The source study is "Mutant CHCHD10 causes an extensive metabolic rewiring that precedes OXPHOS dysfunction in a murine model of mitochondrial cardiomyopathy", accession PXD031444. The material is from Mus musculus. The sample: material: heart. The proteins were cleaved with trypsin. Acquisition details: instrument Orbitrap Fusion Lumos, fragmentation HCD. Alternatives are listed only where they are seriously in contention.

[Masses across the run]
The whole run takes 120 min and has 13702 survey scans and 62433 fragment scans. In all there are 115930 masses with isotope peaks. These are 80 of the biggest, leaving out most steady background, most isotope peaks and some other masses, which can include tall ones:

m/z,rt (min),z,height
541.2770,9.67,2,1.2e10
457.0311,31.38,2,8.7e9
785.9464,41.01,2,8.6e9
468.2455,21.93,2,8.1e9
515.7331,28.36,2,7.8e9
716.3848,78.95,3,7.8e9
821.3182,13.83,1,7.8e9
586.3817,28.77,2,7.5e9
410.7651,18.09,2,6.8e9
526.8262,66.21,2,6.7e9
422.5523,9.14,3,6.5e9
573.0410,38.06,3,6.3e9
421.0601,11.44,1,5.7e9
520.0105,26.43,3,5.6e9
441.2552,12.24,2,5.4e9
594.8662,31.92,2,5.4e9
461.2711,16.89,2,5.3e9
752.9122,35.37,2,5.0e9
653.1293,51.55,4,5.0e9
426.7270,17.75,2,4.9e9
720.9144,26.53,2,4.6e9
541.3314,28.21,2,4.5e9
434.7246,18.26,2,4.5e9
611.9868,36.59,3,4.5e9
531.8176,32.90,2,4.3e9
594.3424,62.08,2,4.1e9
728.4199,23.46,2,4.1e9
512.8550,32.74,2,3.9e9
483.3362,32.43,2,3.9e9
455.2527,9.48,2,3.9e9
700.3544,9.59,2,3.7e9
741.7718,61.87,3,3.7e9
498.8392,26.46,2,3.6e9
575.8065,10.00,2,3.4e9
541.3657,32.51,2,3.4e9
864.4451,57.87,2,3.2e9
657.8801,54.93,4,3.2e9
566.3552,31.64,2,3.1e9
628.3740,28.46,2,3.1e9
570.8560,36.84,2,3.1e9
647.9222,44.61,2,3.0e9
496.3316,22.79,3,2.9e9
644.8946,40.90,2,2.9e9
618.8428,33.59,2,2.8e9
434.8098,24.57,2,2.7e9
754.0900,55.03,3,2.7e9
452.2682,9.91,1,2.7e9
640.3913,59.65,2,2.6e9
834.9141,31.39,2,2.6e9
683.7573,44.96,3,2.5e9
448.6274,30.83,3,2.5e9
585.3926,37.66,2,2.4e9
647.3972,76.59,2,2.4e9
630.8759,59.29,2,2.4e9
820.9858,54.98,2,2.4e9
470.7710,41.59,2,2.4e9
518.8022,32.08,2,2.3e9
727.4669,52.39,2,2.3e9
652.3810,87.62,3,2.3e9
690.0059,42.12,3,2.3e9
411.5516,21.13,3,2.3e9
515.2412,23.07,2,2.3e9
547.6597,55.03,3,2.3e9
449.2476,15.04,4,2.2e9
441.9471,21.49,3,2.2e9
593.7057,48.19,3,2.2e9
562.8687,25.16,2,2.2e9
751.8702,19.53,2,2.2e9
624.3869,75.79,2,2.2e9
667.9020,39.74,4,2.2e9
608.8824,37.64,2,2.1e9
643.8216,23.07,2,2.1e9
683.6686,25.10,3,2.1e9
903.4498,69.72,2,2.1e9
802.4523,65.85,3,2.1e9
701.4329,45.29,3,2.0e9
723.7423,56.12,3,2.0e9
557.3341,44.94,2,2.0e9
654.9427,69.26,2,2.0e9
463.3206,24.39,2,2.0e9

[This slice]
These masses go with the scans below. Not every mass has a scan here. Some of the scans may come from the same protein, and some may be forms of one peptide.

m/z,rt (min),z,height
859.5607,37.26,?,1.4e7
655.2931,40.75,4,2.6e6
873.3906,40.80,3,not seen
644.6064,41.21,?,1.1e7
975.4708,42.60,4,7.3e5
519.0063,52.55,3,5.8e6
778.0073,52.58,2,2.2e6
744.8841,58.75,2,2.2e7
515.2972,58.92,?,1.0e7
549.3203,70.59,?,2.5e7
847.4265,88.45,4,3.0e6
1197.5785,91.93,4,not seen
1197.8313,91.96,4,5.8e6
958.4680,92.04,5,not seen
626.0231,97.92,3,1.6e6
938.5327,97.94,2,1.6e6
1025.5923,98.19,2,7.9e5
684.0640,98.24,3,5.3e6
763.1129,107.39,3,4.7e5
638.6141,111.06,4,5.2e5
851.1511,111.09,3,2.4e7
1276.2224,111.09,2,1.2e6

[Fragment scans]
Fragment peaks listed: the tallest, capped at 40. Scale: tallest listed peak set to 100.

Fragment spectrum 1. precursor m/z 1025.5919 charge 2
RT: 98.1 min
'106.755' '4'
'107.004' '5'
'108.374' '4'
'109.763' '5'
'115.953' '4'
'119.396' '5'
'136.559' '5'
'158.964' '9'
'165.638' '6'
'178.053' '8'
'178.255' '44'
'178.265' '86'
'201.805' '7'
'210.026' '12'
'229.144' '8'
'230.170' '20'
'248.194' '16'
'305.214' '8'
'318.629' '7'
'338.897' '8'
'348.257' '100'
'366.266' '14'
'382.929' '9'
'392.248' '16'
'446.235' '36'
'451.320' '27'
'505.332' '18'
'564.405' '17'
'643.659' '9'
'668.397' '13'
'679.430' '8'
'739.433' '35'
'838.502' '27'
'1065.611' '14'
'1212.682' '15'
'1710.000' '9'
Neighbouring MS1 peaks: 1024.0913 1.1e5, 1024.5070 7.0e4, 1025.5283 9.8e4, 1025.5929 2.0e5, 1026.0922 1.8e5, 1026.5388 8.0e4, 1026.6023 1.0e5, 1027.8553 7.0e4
Peak labels: 451.320 (y1 +K(+304.21)); 564.405 (y2 +L); 679.430 (y3 +D); 1065.611 (y7); 1212.682 (y8 +F); 392.248 (b1 +(+304.21)-S); 505.332 (b2 +I); 668.397 (b3 +Y); 739.433 (b4 +A); 838.502 (b5 +V); 305.214 (intact tag)
Proposed peptide: (+304.21)-SIYAVFGSEIDLK(+304.21) - secure, 99%
Protein: Platelet glycoprotein 4 (Cd36, Q08857)

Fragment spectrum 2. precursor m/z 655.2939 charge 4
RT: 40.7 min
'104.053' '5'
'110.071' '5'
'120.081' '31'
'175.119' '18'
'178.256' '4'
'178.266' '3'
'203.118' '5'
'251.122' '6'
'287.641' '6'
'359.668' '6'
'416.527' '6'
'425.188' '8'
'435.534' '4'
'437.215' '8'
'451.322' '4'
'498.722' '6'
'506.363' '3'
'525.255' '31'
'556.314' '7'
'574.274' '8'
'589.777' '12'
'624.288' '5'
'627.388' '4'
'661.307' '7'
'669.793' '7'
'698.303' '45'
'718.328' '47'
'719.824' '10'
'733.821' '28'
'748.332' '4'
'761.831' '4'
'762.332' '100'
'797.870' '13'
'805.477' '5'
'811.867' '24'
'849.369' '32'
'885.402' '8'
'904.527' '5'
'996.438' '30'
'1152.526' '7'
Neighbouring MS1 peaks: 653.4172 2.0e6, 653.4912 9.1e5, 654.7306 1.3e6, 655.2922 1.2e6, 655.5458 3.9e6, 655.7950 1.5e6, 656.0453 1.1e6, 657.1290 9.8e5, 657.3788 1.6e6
Peak labels: 175.119 (y1 +R); 437.215 (y3 +FD); 574.274 (y4 +H); 287.641 (y4 2+); 661.307 (y5 +S); 718.328 (y6 +G); 359.668 (y6 2+); 849.369 (y7 +M); 425.188 (y7 2+); 996.438 (y8 +F); 498.722 (y8 2+); 1152.526 (y10 +GV); 525.255 (b6 2+); 589.777 (b7 2+ +E); 669.793 (b8 2+ +C(+57.02)); 698.303 (b9 2+ +G); 733.821 (b10 2+ +A); 762.332 (b11 2+ +G); 811.867 (b12 2+ +V); 885.402 (b13 2+ +F); 104.053 (immonium M); 110.071 (immonium H); 120.081 (immonium F)
Proposed peptide: (+304.21)-REC(+57.02)PSDEC(+57.02)GAGVFMGSHFDR - secure, 99%
Protein: Ubiquitin-ribosomal protein eS31 fusion protein (Rps27a, P62983)

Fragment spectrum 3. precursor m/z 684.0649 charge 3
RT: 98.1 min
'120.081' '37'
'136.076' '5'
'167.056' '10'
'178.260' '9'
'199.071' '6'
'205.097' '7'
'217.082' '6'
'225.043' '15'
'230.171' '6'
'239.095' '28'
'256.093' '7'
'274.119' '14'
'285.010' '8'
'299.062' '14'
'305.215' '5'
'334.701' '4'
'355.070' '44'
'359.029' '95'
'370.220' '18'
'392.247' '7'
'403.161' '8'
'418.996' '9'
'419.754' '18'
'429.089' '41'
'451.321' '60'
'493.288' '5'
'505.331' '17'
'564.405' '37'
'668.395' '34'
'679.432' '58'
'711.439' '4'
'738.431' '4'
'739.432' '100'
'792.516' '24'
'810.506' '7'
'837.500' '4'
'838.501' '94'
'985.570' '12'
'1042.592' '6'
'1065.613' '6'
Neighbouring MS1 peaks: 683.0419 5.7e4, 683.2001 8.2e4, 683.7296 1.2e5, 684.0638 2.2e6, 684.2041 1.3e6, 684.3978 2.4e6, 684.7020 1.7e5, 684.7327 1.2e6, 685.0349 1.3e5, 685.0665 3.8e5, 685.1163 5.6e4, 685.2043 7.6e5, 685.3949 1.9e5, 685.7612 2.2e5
Same neutral mass as scan 1, in a different charge state and at about the same time. The peaks in common include that scan's b2, b3, b4, b5, y1, y2, y3 and y7.
Peak labels: 451.321 (y1 +K(+304.21)); 564.405 (y2 +L); 679.432 (y3 +D); 792.516 (y4 +I); 1065.613 (y7 +GSE); 392.247 (b1 +(+304.21)-S); 505.331 (b2 +I); 668.395 (b3 +Y); 739.432 (b4 +A); 838.501 (b5 +V); 985.570 (b6 +F); 1042.592 (b7 +G); 711.439 (a4); 810.506 (a5); 199.071 (SE-H2O internal); 205.097 (FG internal); 217.082 (SE internal); 120.081 (immonium F); 136.076 (immonium Y); 305.215 (intact tag)
Proposed peptide: (+304.21)-SIYAVFGSEIDLK(+304.21) - secure, 99%
Protein: Platelet glycoprotein 4 (Cd36, Q08857)

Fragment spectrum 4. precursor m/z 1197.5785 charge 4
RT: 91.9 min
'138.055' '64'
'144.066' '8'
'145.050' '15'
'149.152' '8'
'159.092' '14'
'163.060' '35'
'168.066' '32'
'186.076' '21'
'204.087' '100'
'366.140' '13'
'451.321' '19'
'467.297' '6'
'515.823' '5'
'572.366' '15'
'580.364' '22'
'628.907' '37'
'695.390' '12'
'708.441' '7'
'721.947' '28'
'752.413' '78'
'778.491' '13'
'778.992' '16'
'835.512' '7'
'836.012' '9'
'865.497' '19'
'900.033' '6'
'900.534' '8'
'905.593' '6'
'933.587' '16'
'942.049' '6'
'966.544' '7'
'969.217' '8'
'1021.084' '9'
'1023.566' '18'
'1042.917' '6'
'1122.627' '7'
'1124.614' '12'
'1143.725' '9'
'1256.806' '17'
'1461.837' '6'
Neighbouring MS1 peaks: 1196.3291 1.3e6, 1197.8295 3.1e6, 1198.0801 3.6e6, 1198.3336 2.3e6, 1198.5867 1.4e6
Peak labels: none made
Proposed peptide: none found

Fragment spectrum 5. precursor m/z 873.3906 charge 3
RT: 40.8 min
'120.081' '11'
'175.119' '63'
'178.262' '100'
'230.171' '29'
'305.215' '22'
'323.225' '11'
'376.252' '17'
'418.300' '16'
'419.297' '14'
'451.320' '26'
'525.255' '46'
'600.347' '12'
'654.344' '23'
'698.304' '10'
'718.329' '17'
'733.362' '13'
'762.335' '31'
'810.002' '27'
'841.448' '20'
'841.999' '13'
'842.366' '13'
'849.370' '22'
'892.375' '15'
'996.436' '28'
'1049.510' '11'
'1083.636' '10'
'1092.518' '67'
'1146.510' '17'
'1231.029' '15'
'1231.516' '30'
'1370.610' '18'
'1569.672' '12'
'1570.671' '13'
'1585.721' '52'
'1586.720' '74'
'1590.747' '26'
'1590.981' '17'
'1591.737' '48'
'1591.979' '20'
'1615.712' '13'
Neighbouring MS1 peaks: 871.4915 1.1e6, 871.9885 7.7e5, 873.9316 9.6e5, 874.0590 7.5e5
The same neutral mass as scan 2, at another charge and at about the same time. Shared peaks include scan 2's b6 2+, b9 2+, b11 2+, y1, y6, y7 and y8.
Peak labels: 175.119 (y1 +R); 718.329 (y6); 849.370 (y7 +M); 996.436 (y8 +F); 1569.672 (y14); 1049.510 (b6); 525.255 (b6 2+); 698.304 (b9 2+ +EC(+57.02)G); 762.335 (b11 2+ +AG); 733.362 (b3-NH3); 120.081 (immonium F); 305.215 (intact tag); 1570.671 (y14 isotope)
Proposed peptide: (+304.21)-REC(+57.02)PSDEC(+57.02)GAGVFMGSHFDR - probable, 90%
Protein: Ubiquitin-ribosomal protein eS31 fusion protein (Rps27a, P62983)

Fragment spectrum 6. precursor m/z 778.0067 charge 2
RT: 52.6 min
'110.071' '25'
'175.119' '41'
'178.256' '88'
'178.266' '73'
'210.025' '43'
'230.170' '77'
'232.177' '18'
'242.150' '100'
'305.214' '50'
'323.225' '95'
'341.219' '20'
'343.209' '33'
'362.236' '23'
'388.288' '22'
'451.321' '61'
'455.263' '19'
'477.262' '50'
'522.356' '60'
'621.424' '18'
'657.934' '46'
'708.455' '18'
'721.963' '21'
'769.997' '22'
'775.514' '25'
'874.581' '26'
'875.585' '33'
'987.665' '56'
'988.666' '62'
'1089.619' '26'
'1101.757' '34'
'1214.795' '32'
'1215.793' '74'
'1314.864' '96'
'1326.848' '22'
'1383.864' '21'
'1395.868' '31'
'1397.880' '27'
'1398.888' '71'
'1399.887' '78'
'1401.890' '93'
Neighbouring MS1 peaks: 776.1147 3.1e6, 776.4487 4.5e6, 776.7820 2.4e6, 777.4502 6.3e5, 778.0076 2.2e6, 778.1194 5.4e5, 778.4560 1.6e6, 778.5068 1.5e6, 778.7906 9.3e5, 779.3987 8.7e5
Peak labels: 175.119 (y1 +R); 343.209 (y3 +PA); 775.514 (y4 +K(+304.21)); 874.581 (y5 +V); 987.665 (y6 +L); 1214.795 (y8 +NI); 242.150 (b2 +LQ); 341.219 (b3 +V); 455.263 (b4 +N); 305.214 (intact tag); 988.666 (y6 isotope)
Proposed peptide: LQVNILVK(+304.21)PAR - secure, 99%
Protein: Platelet glycoprotein 4 (Cd36, Q08857)

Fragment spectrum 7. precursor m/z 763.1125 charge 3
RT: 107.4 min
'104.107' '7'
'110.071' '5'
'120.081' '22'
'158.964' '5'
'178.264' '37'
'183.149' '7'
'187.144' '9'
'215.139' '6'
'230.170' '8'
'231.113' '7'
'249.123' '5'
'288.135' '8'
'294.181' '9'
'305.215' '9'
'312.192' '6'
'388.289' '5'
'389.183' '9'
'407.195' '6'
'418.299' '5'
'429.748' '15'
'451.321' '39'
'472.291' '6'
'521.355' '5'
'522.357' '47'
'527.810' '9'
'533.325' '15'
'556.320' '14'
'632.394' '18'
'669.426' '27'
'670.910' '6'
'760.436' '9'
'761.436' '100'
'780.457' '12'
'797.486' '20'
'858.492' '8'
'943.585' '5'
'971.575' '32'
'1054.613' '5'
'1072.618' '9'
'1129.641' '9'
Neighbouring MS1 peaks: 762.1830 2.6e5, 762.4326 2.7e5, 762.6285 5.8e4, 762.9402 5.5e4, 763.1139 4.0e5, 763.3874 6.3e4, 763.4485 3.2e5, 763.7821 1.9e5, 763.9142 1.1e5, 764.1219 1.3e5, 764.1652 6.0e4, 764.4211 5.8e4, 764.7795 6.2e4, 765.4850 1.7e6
Peak labels: 451.321 (y1 +K(+304.21)); 522.357 (y2 +A); 669.426 (y3 +F); 797.486 (y4 +Q); 418.299 (b1 +(+304.21)-L); 533.325 (b2 +D); 632.394 (b3 +V); 761.436 (b4 +E); 858.492 (b5 +P); 971.575 (b6 +I); 1072.618 (b7 +T); 1129.641 (b8 +G); 780.457 (y4-NH3); 1054.613 (b7-H2O); 943.585 (a6); 187.144 (IT-CO internal); 215.139 (IT internal); 231.113 (FT-H2O internal); 249.123 (FT internal); 294.181 (PIT-H2O internal); 312.192 (PIT internal); 407.195 (TGFT internal); 120.081 (immonium F); 305.215 (intact tag)
Proposed peptide: (+304.21)-LDVEPITGFTLQFAK(+304.21) - secure, 99%
Protein: Platelet glycoprotein 4 (Cd36, Q08857)

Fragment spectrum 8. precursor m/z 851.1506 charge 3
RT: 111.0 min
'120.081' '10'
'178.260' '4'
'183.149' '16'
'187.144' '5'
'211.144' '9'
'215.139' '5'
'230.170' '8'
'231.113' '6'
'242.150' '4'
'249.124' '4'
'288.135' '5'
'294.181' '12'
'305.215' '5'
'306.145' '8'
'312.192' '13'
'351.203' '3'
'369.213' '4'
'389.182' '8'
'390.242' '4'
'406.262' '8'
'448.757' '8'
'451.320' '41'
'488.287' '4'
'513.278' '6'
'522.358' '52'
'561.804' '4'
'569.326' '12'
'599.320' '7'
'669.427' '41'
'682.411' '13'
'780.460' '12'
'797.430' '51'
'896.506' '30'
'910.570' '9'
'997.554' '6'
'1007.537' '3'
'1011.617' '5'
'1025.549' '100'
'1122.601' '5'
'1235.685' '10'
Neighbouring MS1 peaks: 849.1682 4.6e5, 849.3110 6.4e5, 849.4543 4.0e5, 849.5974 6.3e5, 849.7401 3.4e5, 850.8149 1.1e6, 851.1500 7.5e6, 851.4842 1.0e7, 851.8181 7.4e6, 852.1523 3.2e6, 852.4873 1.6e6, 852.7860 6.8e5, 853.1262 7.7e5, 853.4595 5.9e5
Against scan 7, this peptide measures about 264.11 Da heavier. Recurring here: scan 7's y1, y2 and y3. Shifted by that mass: that scan's b1 to 682.411 (b3 here), b2 to 797.430 (b4 here), b3 to 896.506 (b5 here), b4 to 1025.549 (b6 here), b5 to 1122.601 (b7 here).
Peak labels: 451.320 (y1 +K(+304.21)); 522.358 (y2 +A); 669.427 (y3 +F); 910.570 (y5 +LQ); 1011.617 (y6 +T); 406.262 (b1 +(+304.21)-T); 569.326 (b2 +Y); 682.411 (b3 +L); 797.430 (b4 +D); 896.506 (b5 +V); 1025.549 (b6 +E); 1122.601 (b7 +P); 1235.685 (b8 +I); 780.460 (y4-NH3); 1007.537 (b6-H2O); 997.554 (a6); 183.149 (PI-CO internal); 187.144 (IT-CO internal); 211.144 (PI internal); 215.139 (IT internal); 231.113 (FT-H2O internal); 242.150 (LQ internal); 249.124 (FT internal); 288.135 (TGF-H2O internal); 294.181 (PIT-H2O internal); 306.145 (TGF internal); 312.192 (PIT internal); 369.213 (PITG internal); 120.081 (immonium F); 305.215 (intact tag)
Proposed peptide: (+304.21)-TYLDVEPITGFTLQFAK(+304.21) - secure, 99%
Protein: Platelet glycoprotein 4 (Cd36, Q08857)

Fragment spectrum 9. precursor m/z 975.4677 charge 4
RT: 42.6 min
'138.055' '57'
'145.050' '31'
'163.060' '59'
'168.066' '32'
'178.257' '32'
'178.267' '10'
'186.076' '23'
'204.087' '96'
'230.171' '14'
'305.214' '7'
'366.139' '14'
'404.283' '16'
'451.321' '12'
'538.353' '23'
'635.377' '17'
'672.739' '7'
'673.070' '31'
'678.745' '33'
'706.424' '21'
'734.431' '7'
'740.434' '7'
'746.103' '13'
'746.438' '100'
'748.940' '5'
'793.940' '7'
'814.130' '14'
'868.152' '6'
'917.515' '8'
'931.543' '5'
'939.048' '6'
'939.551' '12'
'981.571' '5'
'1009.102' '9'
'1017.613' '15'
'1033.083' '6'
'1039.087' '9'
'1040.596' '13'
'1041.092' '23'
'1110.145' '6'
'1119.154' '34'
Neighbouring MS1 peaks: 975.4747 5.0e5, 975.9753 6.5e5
Peak labels: 451.321 (y1 +K(+304.21)); 538.353 (y2 +S); 404.283 (b1 +(+304.21)-V); 635.377 (b6 2+); 748.940 (b8 2+ +NI); 740.434 (b8-NH3 2+); 138.055 (HexNAc fragment oxonium); 168.066 (HexNAc-2H2O oxonium); 186.076 (HexNAc-H2O oxonium); 204.087 (HexNAc oxonium); 366.139 (HexHexNAc oxonium); 678.745 (Y0 3+); 746.438 (Y1 3+); 814.130 (Y2 3+); 868.152 (Y3 3+); 1017.613 (Y0 2+); 1119.154 (Y1 2+); 305.214 (intact tag)
Proposed peptide: (+304.21)-VFNGK(+304.21)DN(+1864.63)ISK(+304.21) - probable, 90%
Protein: Platelet glycoprotein 4 (Cd36, Q08857)

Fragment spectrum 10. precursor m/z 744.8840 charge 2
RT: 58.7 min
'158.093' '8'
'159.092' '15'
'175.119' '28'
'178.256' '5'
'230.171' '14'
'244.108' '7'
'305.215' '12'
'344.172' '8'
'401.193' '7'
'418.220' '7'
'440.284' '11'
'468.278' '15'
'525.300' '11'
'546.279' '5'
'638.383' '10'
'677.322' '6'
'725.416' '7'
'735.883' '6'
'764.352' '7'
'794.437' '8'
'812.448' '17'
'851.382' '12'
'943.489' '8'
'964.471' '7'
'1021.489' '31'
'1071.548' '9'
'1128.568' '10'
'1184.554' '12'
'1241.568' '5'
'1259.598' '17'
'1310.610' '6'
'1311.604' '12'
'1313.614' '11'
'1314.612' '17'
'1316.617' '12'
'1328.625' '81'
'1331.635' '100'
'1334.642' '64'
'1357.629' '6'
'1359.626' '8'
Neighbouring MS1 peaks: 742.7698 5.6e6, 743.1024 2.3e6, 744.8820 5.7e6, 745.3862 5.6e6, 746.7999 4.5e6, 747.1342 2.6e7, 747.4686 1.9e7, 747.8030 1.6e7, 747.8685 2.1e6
Peak labels: 175.119 (y1 +R); 418.220 (y3 +GW); 546.279 (y4 +Q); 677.322 (y5 +M); 764.352 (y6 +S); 851.382 (y7 +S); 964.471 (y8 +L); 1021.489 (y9 +G); 468.278 (b1 +(+304.21)-Y); 525.300 (b2 +G); 638.383 (b3 +L); 725.416 (b4 +S); 812.448 (b5 +S); 943.489 (b6 +M); 1071.548 (b7 +Q); 1128.568 (b8 +G); 158.093 (y1-NH3); 344.172 (y2-NH3); 401.193 (y3-NH3); 794.437 (b5-H2O); 440.284 (a1); 735.883 (precursor-H2O 2+); 159.092 (immonium W); 305.215 (intact tag)
Proposed peptide: (+304.21)-YGLSSMQGWR - secure, 99%
Protein: Protein phosphatase 1A (Ppm1a, P49443) (or a close relative)

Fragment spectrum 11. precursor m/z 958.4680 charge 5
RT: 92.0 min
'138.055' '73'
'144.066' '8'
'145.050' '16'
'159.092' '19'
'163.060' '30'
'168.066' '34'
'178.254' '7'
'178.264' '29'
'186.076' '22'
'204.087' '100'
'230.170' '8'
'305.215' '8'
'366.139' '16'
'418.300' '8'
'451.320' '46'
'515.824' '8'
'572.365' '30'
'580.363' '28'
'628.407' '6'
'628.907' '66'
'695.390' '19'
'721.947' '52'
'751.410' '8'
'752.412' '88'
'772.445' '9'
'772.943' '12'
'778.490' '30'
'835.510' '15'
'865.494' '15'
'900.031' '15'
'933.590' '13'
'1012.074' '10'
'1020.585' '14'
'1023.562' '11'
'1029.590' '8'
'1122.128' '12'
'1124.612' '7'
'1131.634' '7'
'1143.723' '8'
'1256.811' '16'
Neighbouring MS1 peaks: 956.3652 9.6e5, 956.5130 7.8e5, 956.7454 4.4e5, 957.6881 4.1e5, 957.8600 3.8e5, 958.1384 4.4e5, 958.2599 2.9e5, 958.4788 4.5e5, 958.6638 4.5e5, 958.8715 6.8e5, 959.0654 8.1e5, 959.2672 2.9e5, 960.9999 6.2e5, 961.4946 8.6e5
Peak labels: none made
Proposed peptide: unassigned

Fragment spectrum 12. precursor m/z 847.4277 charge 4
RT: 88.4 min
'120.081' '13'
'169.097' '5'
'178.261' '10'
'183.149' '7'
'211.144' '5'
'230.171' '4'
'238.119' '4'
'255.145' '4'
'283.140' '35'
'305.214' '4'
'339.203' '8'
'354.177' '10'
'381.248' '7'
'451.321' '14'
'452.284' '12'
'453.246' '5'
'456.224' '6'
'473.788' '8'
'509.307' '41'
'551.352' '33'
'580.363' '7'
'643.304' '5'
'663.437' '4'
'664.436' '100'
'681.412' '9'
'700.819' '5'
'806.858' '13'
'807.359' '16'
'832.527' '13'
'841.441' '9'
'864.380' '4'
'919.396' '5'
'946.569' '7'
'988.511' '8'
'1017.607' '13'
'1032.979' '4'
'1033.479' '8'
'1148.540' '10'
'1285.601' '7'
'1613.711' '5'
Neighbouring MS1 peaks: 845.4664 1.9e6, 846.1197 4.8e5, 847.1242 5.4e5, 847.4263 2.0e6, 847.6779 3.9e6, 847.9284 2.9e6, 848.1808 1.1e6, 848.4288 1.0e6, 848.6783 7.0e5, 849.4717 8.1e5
Peak labels: 451.321 (y1 +K(+304.21)); 580.363 (y2 +E); 681.412 (y3 +T); 841.441 (y4 +C(+57.02)); 988.511 (y5 +F); 1148.540 (y6 +C(+57.02)); 1285.601 (y7 +H); 643.304 (y7 2+); 700.819 (y8 2+ +N(+0.98)); 806.858 (y10 2+ +PD); 1032.979 (y14 2+); 452.284 (b1 +(+304.21)-F); 551.352 (b2 +V); 664.436 (b3 +L); 832.527 (b5 +PA); 946.569 (b6 +N); 1017.607 (b7 +A); 919.396 (y12-NH3 2+); 169.097 (PA internal); 183.149 (LP-CO internal); 211.144 (LP internal); 283.140 (PAN internal); 339.203 (PLQ internal); 354.177 (PANA internal); 381.248 (VLPA internal); 453.246 (PLQN internal); 120.081 (immonium F); 305.214 (intact tag); 807.359 (y10 2+ isotope); 1033.479 (y14 2+ isotope)
Proposed peptide: (+304.21)-FVLPANAFASPLQNPDN(+0.98)HC(+57.02)FC(+57.02)TEK(+304.21) - secure, 98%
Protein: Platelet glycoprotein 4 (Cd36, Q08857)

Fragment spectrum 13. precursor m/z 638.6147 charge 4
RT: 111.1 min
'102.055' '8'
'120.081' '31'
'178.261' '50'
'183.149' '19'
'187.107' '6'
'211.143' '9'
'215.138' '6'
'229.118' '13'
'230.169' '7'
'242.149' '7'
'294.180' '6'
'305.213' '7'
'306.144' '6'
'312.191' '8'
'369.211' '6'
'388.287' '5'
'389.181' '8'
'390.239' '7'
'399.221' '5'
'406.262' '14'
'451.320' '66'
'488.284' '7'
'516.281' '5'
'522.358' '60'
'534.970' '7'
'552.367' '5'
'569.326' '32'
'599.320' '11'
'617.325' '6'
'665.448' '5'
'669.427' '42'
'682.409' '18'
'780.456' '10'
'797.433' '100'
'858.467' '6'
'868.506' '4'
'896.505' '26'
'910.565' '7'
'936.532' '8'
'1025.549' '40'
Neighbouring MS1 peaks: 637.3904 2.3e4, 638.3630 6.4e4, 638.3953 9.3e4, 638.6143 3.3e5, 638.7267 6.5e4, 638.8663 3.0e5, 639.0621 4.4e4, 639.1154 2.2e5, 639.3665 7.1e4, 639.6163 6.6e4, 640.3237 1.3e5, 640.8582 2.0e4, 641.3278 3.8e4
The same neutral mass as scan 8, at another charge and at about the same time. Recurring here: scan 8's b3, b4, b5, b6, y1, y2, y3 and y5.
Peak labels: 451.320 (y1 +K(+304.21)); 522.358 (y2 +A); 669.427 (y3 +F); 910.565 (y5 +LQ); 406.262 (b1 +(+304.21)-T); 569.326 (b2 +Y); 682.409 (b3 +L); 797.433 (b4 +D); 896.505 (b5 +V); 1025.549 (b6 +E); 780.456 (y4-NH3); 868.506 (a5); 183.149 (PI-CO internal); 211.143 (PI internal); 215.138 (IT internal); 229.118 (LD internal); 242.149 (LQ internal); 294.180 (PIT-H2O internal); 306.144 (TGF internal); 312.191 (PIT internal); 369.211 (PITG internal); 516.281 (PITGF internal); 617.325 (PITGFT internal); 102.055 (immonium E); 120.081 (immonium F); 305.213 (intact tag)
Proposed peptide: (+304.21)-TYLDVEPITGFTLQFAK(+304.21) - secure, 99%
Protein: Platelet glycoprotein 4 (Cd36, Q08857)

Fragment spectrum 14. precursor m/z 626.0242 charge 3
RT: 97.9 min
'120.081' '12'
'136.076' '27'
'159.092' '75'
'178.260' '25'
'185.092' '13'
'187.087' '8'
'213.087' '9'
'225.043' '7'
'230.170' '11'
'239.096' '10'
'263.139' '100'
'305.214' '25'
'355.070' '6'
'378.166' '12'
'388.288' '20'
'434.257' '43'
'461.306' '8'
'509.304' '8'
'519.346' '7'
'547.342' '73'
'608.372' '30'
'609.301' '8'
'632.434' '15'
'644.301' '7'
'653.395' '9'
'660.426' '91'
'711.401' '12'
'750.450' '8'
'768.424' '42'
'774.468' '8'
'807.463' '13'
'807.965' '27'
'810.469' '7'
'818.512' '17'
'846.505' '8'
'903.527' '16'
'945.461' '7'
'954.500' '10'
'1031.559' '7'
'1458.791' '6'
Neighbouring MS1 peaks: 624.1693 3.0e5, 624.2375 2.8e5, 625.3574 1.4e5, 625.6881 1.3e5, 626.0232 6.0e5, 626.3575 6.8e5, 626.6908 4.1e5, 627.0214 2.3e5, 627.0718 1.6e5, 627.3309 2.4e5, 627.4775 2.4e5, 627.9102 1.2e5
Peak labels: 263.139 (y2 +PF); 378.166 (y3 +D); 810.469 (y4 +K(+304.21)); 434.257 (b1 +(+304.21)-E); 547.342 (b2 +L); 660.426 (b3 +L); 846.505 (b4 +W); 903.527 (b5 +G); 807.463 (b8 2+ +YK(+304.21)D); 519.346 (a2); 632.434 (a3); 818.512 (a4); 185.092 (DP-CO internal); 213.087 (DP internal); 653.395 (GYK(+304.21) internal); 711.401 (YK(+304.21)D internal); 768.424 (GYK(+304.21)D internal); 120.081 (immonium F); 136.076 (immonium Y); 159.092 (immonium W); 305.214 (intact tag)
Proposed peptide: (+304.21)-ELLWGYK(+304.21)DPF - secure, 99%
Protein: Platelet glycoprotein 4 (Cd36, Q08857)

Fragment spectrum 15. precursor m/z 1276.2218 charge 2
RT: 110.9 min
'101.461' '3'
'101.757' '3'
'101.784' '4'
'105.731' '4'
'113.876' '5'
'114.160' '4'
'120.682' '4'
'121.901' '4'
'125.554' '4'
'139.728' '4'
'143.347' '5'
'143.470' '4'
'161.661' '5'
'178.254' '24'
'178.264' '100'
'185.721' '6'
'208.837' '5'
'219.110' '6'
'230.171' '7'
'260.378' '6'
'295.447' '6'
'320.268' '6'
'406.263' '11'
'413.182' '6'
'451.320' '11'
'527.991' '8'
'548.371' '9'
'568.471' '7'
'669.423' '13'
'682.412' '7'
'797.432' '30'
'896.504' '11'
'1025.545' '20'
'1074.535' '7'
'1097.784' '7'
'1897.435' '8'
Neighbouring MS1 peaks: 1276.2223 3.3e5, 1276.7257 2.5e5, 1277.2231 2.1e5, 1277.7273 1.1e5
The same neutral mass as scan 13, at another charge and at about the same time. Shared peaks include scan 13's b1, b3, b4, b5, b6, y1 and y3.
Peak labels: 451.320 (y1 +K(+304.21)); 669.423 (y3 +FA); 406.263 (b1 +(+304.21)-T); 682.412 (b3 +YL); 797.432 (b4 +D); 896.504 (b5 +V); 1025.545 (b6 +E)
Proposed peptide: (+304.21)-TYLDVEPITGFTLQFAK(+304.21) - probable, 90%
Protein: Platelet glycoprotein 4 (Cd36, Q08857)

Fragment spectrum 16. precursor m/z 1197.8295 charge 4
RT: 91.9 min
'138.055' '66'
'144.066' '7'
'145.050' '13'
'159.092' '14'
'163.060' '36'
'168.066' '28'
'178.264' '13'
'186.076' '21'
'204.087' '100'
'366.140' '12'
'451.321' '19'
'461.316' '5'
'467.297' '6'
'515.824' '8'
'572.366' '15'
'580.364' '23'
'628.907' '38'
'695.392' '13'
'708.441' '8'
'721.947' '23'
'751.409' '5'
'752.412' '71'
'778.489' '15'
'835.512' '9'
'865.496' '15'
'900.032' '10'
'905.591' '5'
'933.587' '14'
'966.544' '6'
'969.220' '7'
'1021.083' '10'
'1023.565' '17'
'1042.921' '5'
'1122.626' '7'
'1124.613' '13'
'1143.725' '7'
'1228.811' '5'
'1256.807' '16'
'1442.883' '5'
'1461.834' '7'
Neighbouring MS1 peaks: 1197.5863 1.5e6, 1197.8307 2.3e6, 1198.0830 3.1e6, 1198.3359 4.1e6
Peak labels: none made
Proposed peptide: no reliable match

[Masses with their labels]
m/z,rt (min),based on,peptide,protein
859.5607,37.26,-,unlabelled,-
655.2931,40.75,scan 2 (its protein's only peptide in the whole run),(+304.21)-REC(+57.02)PSDEC(+57.02)GAGVFMGSHFDR,Rps27a (rests on one peptide)
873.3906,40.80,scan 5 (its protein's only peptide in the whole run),(+304.21)-REC(+57.02)PSDEC(+57.02)GAGVFMGSHFDR,Rps27a (rests on one peptide)
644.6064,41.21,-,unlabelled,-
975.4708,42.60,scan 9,(+304.21)-VFNGK(+304.21)DN(+1864.63)ISK(+304.21),Cd36
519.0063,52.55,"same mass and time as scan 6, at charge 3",LQVNILVK(+304.21)PAR,Cd36
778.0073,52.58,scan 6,LQVNILVK(+304.21)PAR,Cd36
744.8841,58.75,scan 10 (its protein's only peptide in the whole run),(+304.21)-YGLSSMQGWR,Ppm1a (or a close relative) (rests on one peptide)
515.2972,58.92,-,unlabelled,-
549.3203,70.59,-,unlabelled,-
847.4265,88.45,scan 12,(+304.21)-FVLPANAFASPLQNPDN(+0.98)HC(+57.02)FC(+57.02)TEK(+304.21),Cd36
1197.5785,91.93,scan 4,unlabelled,-
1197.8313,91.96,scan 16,unlabelled,-
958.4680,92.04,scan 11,unlabelled,-
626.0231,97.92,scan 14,(+304.21)-ELLWGYK(+304.21)DPF,Cd36
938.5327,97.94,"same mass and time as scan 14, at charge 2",(+304.21)-ELLWGYK(+304.21)DPF,Cd36
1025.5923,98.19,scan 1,(+304.21)-SIYAVFGSEIDLK(+304.21),Cd36
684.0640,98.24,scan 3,(+304.21)-SIYAVFGSEIDLK(+304.21),Cd36
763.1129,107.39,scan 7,(+304.21)-LDVEPITGFTLQFAK(+304.21),Cd36
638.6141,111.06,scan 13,(+304.21)-TYLDVEPITGFTLQFAK(+304.21),Cd36
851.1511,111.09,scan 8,(+304.21)-TYLDVEPITGFTLQFAK(+304.21),Cd36
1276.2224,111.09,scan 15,(+304.21)-TYLDVEPITGFTLQFAK(+304.21),Cd36

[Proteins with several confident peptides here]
- Scans 1, 3, 6, 7, 8, 9, 12, 13, 14 and 15: 7 peptides of Platelet glycoprotein 4 (Cd36, Q08857). These scans cover residues 177-186, 214-223, 274-286, 293-316, 369-385 and 387-397 of its 472 residues.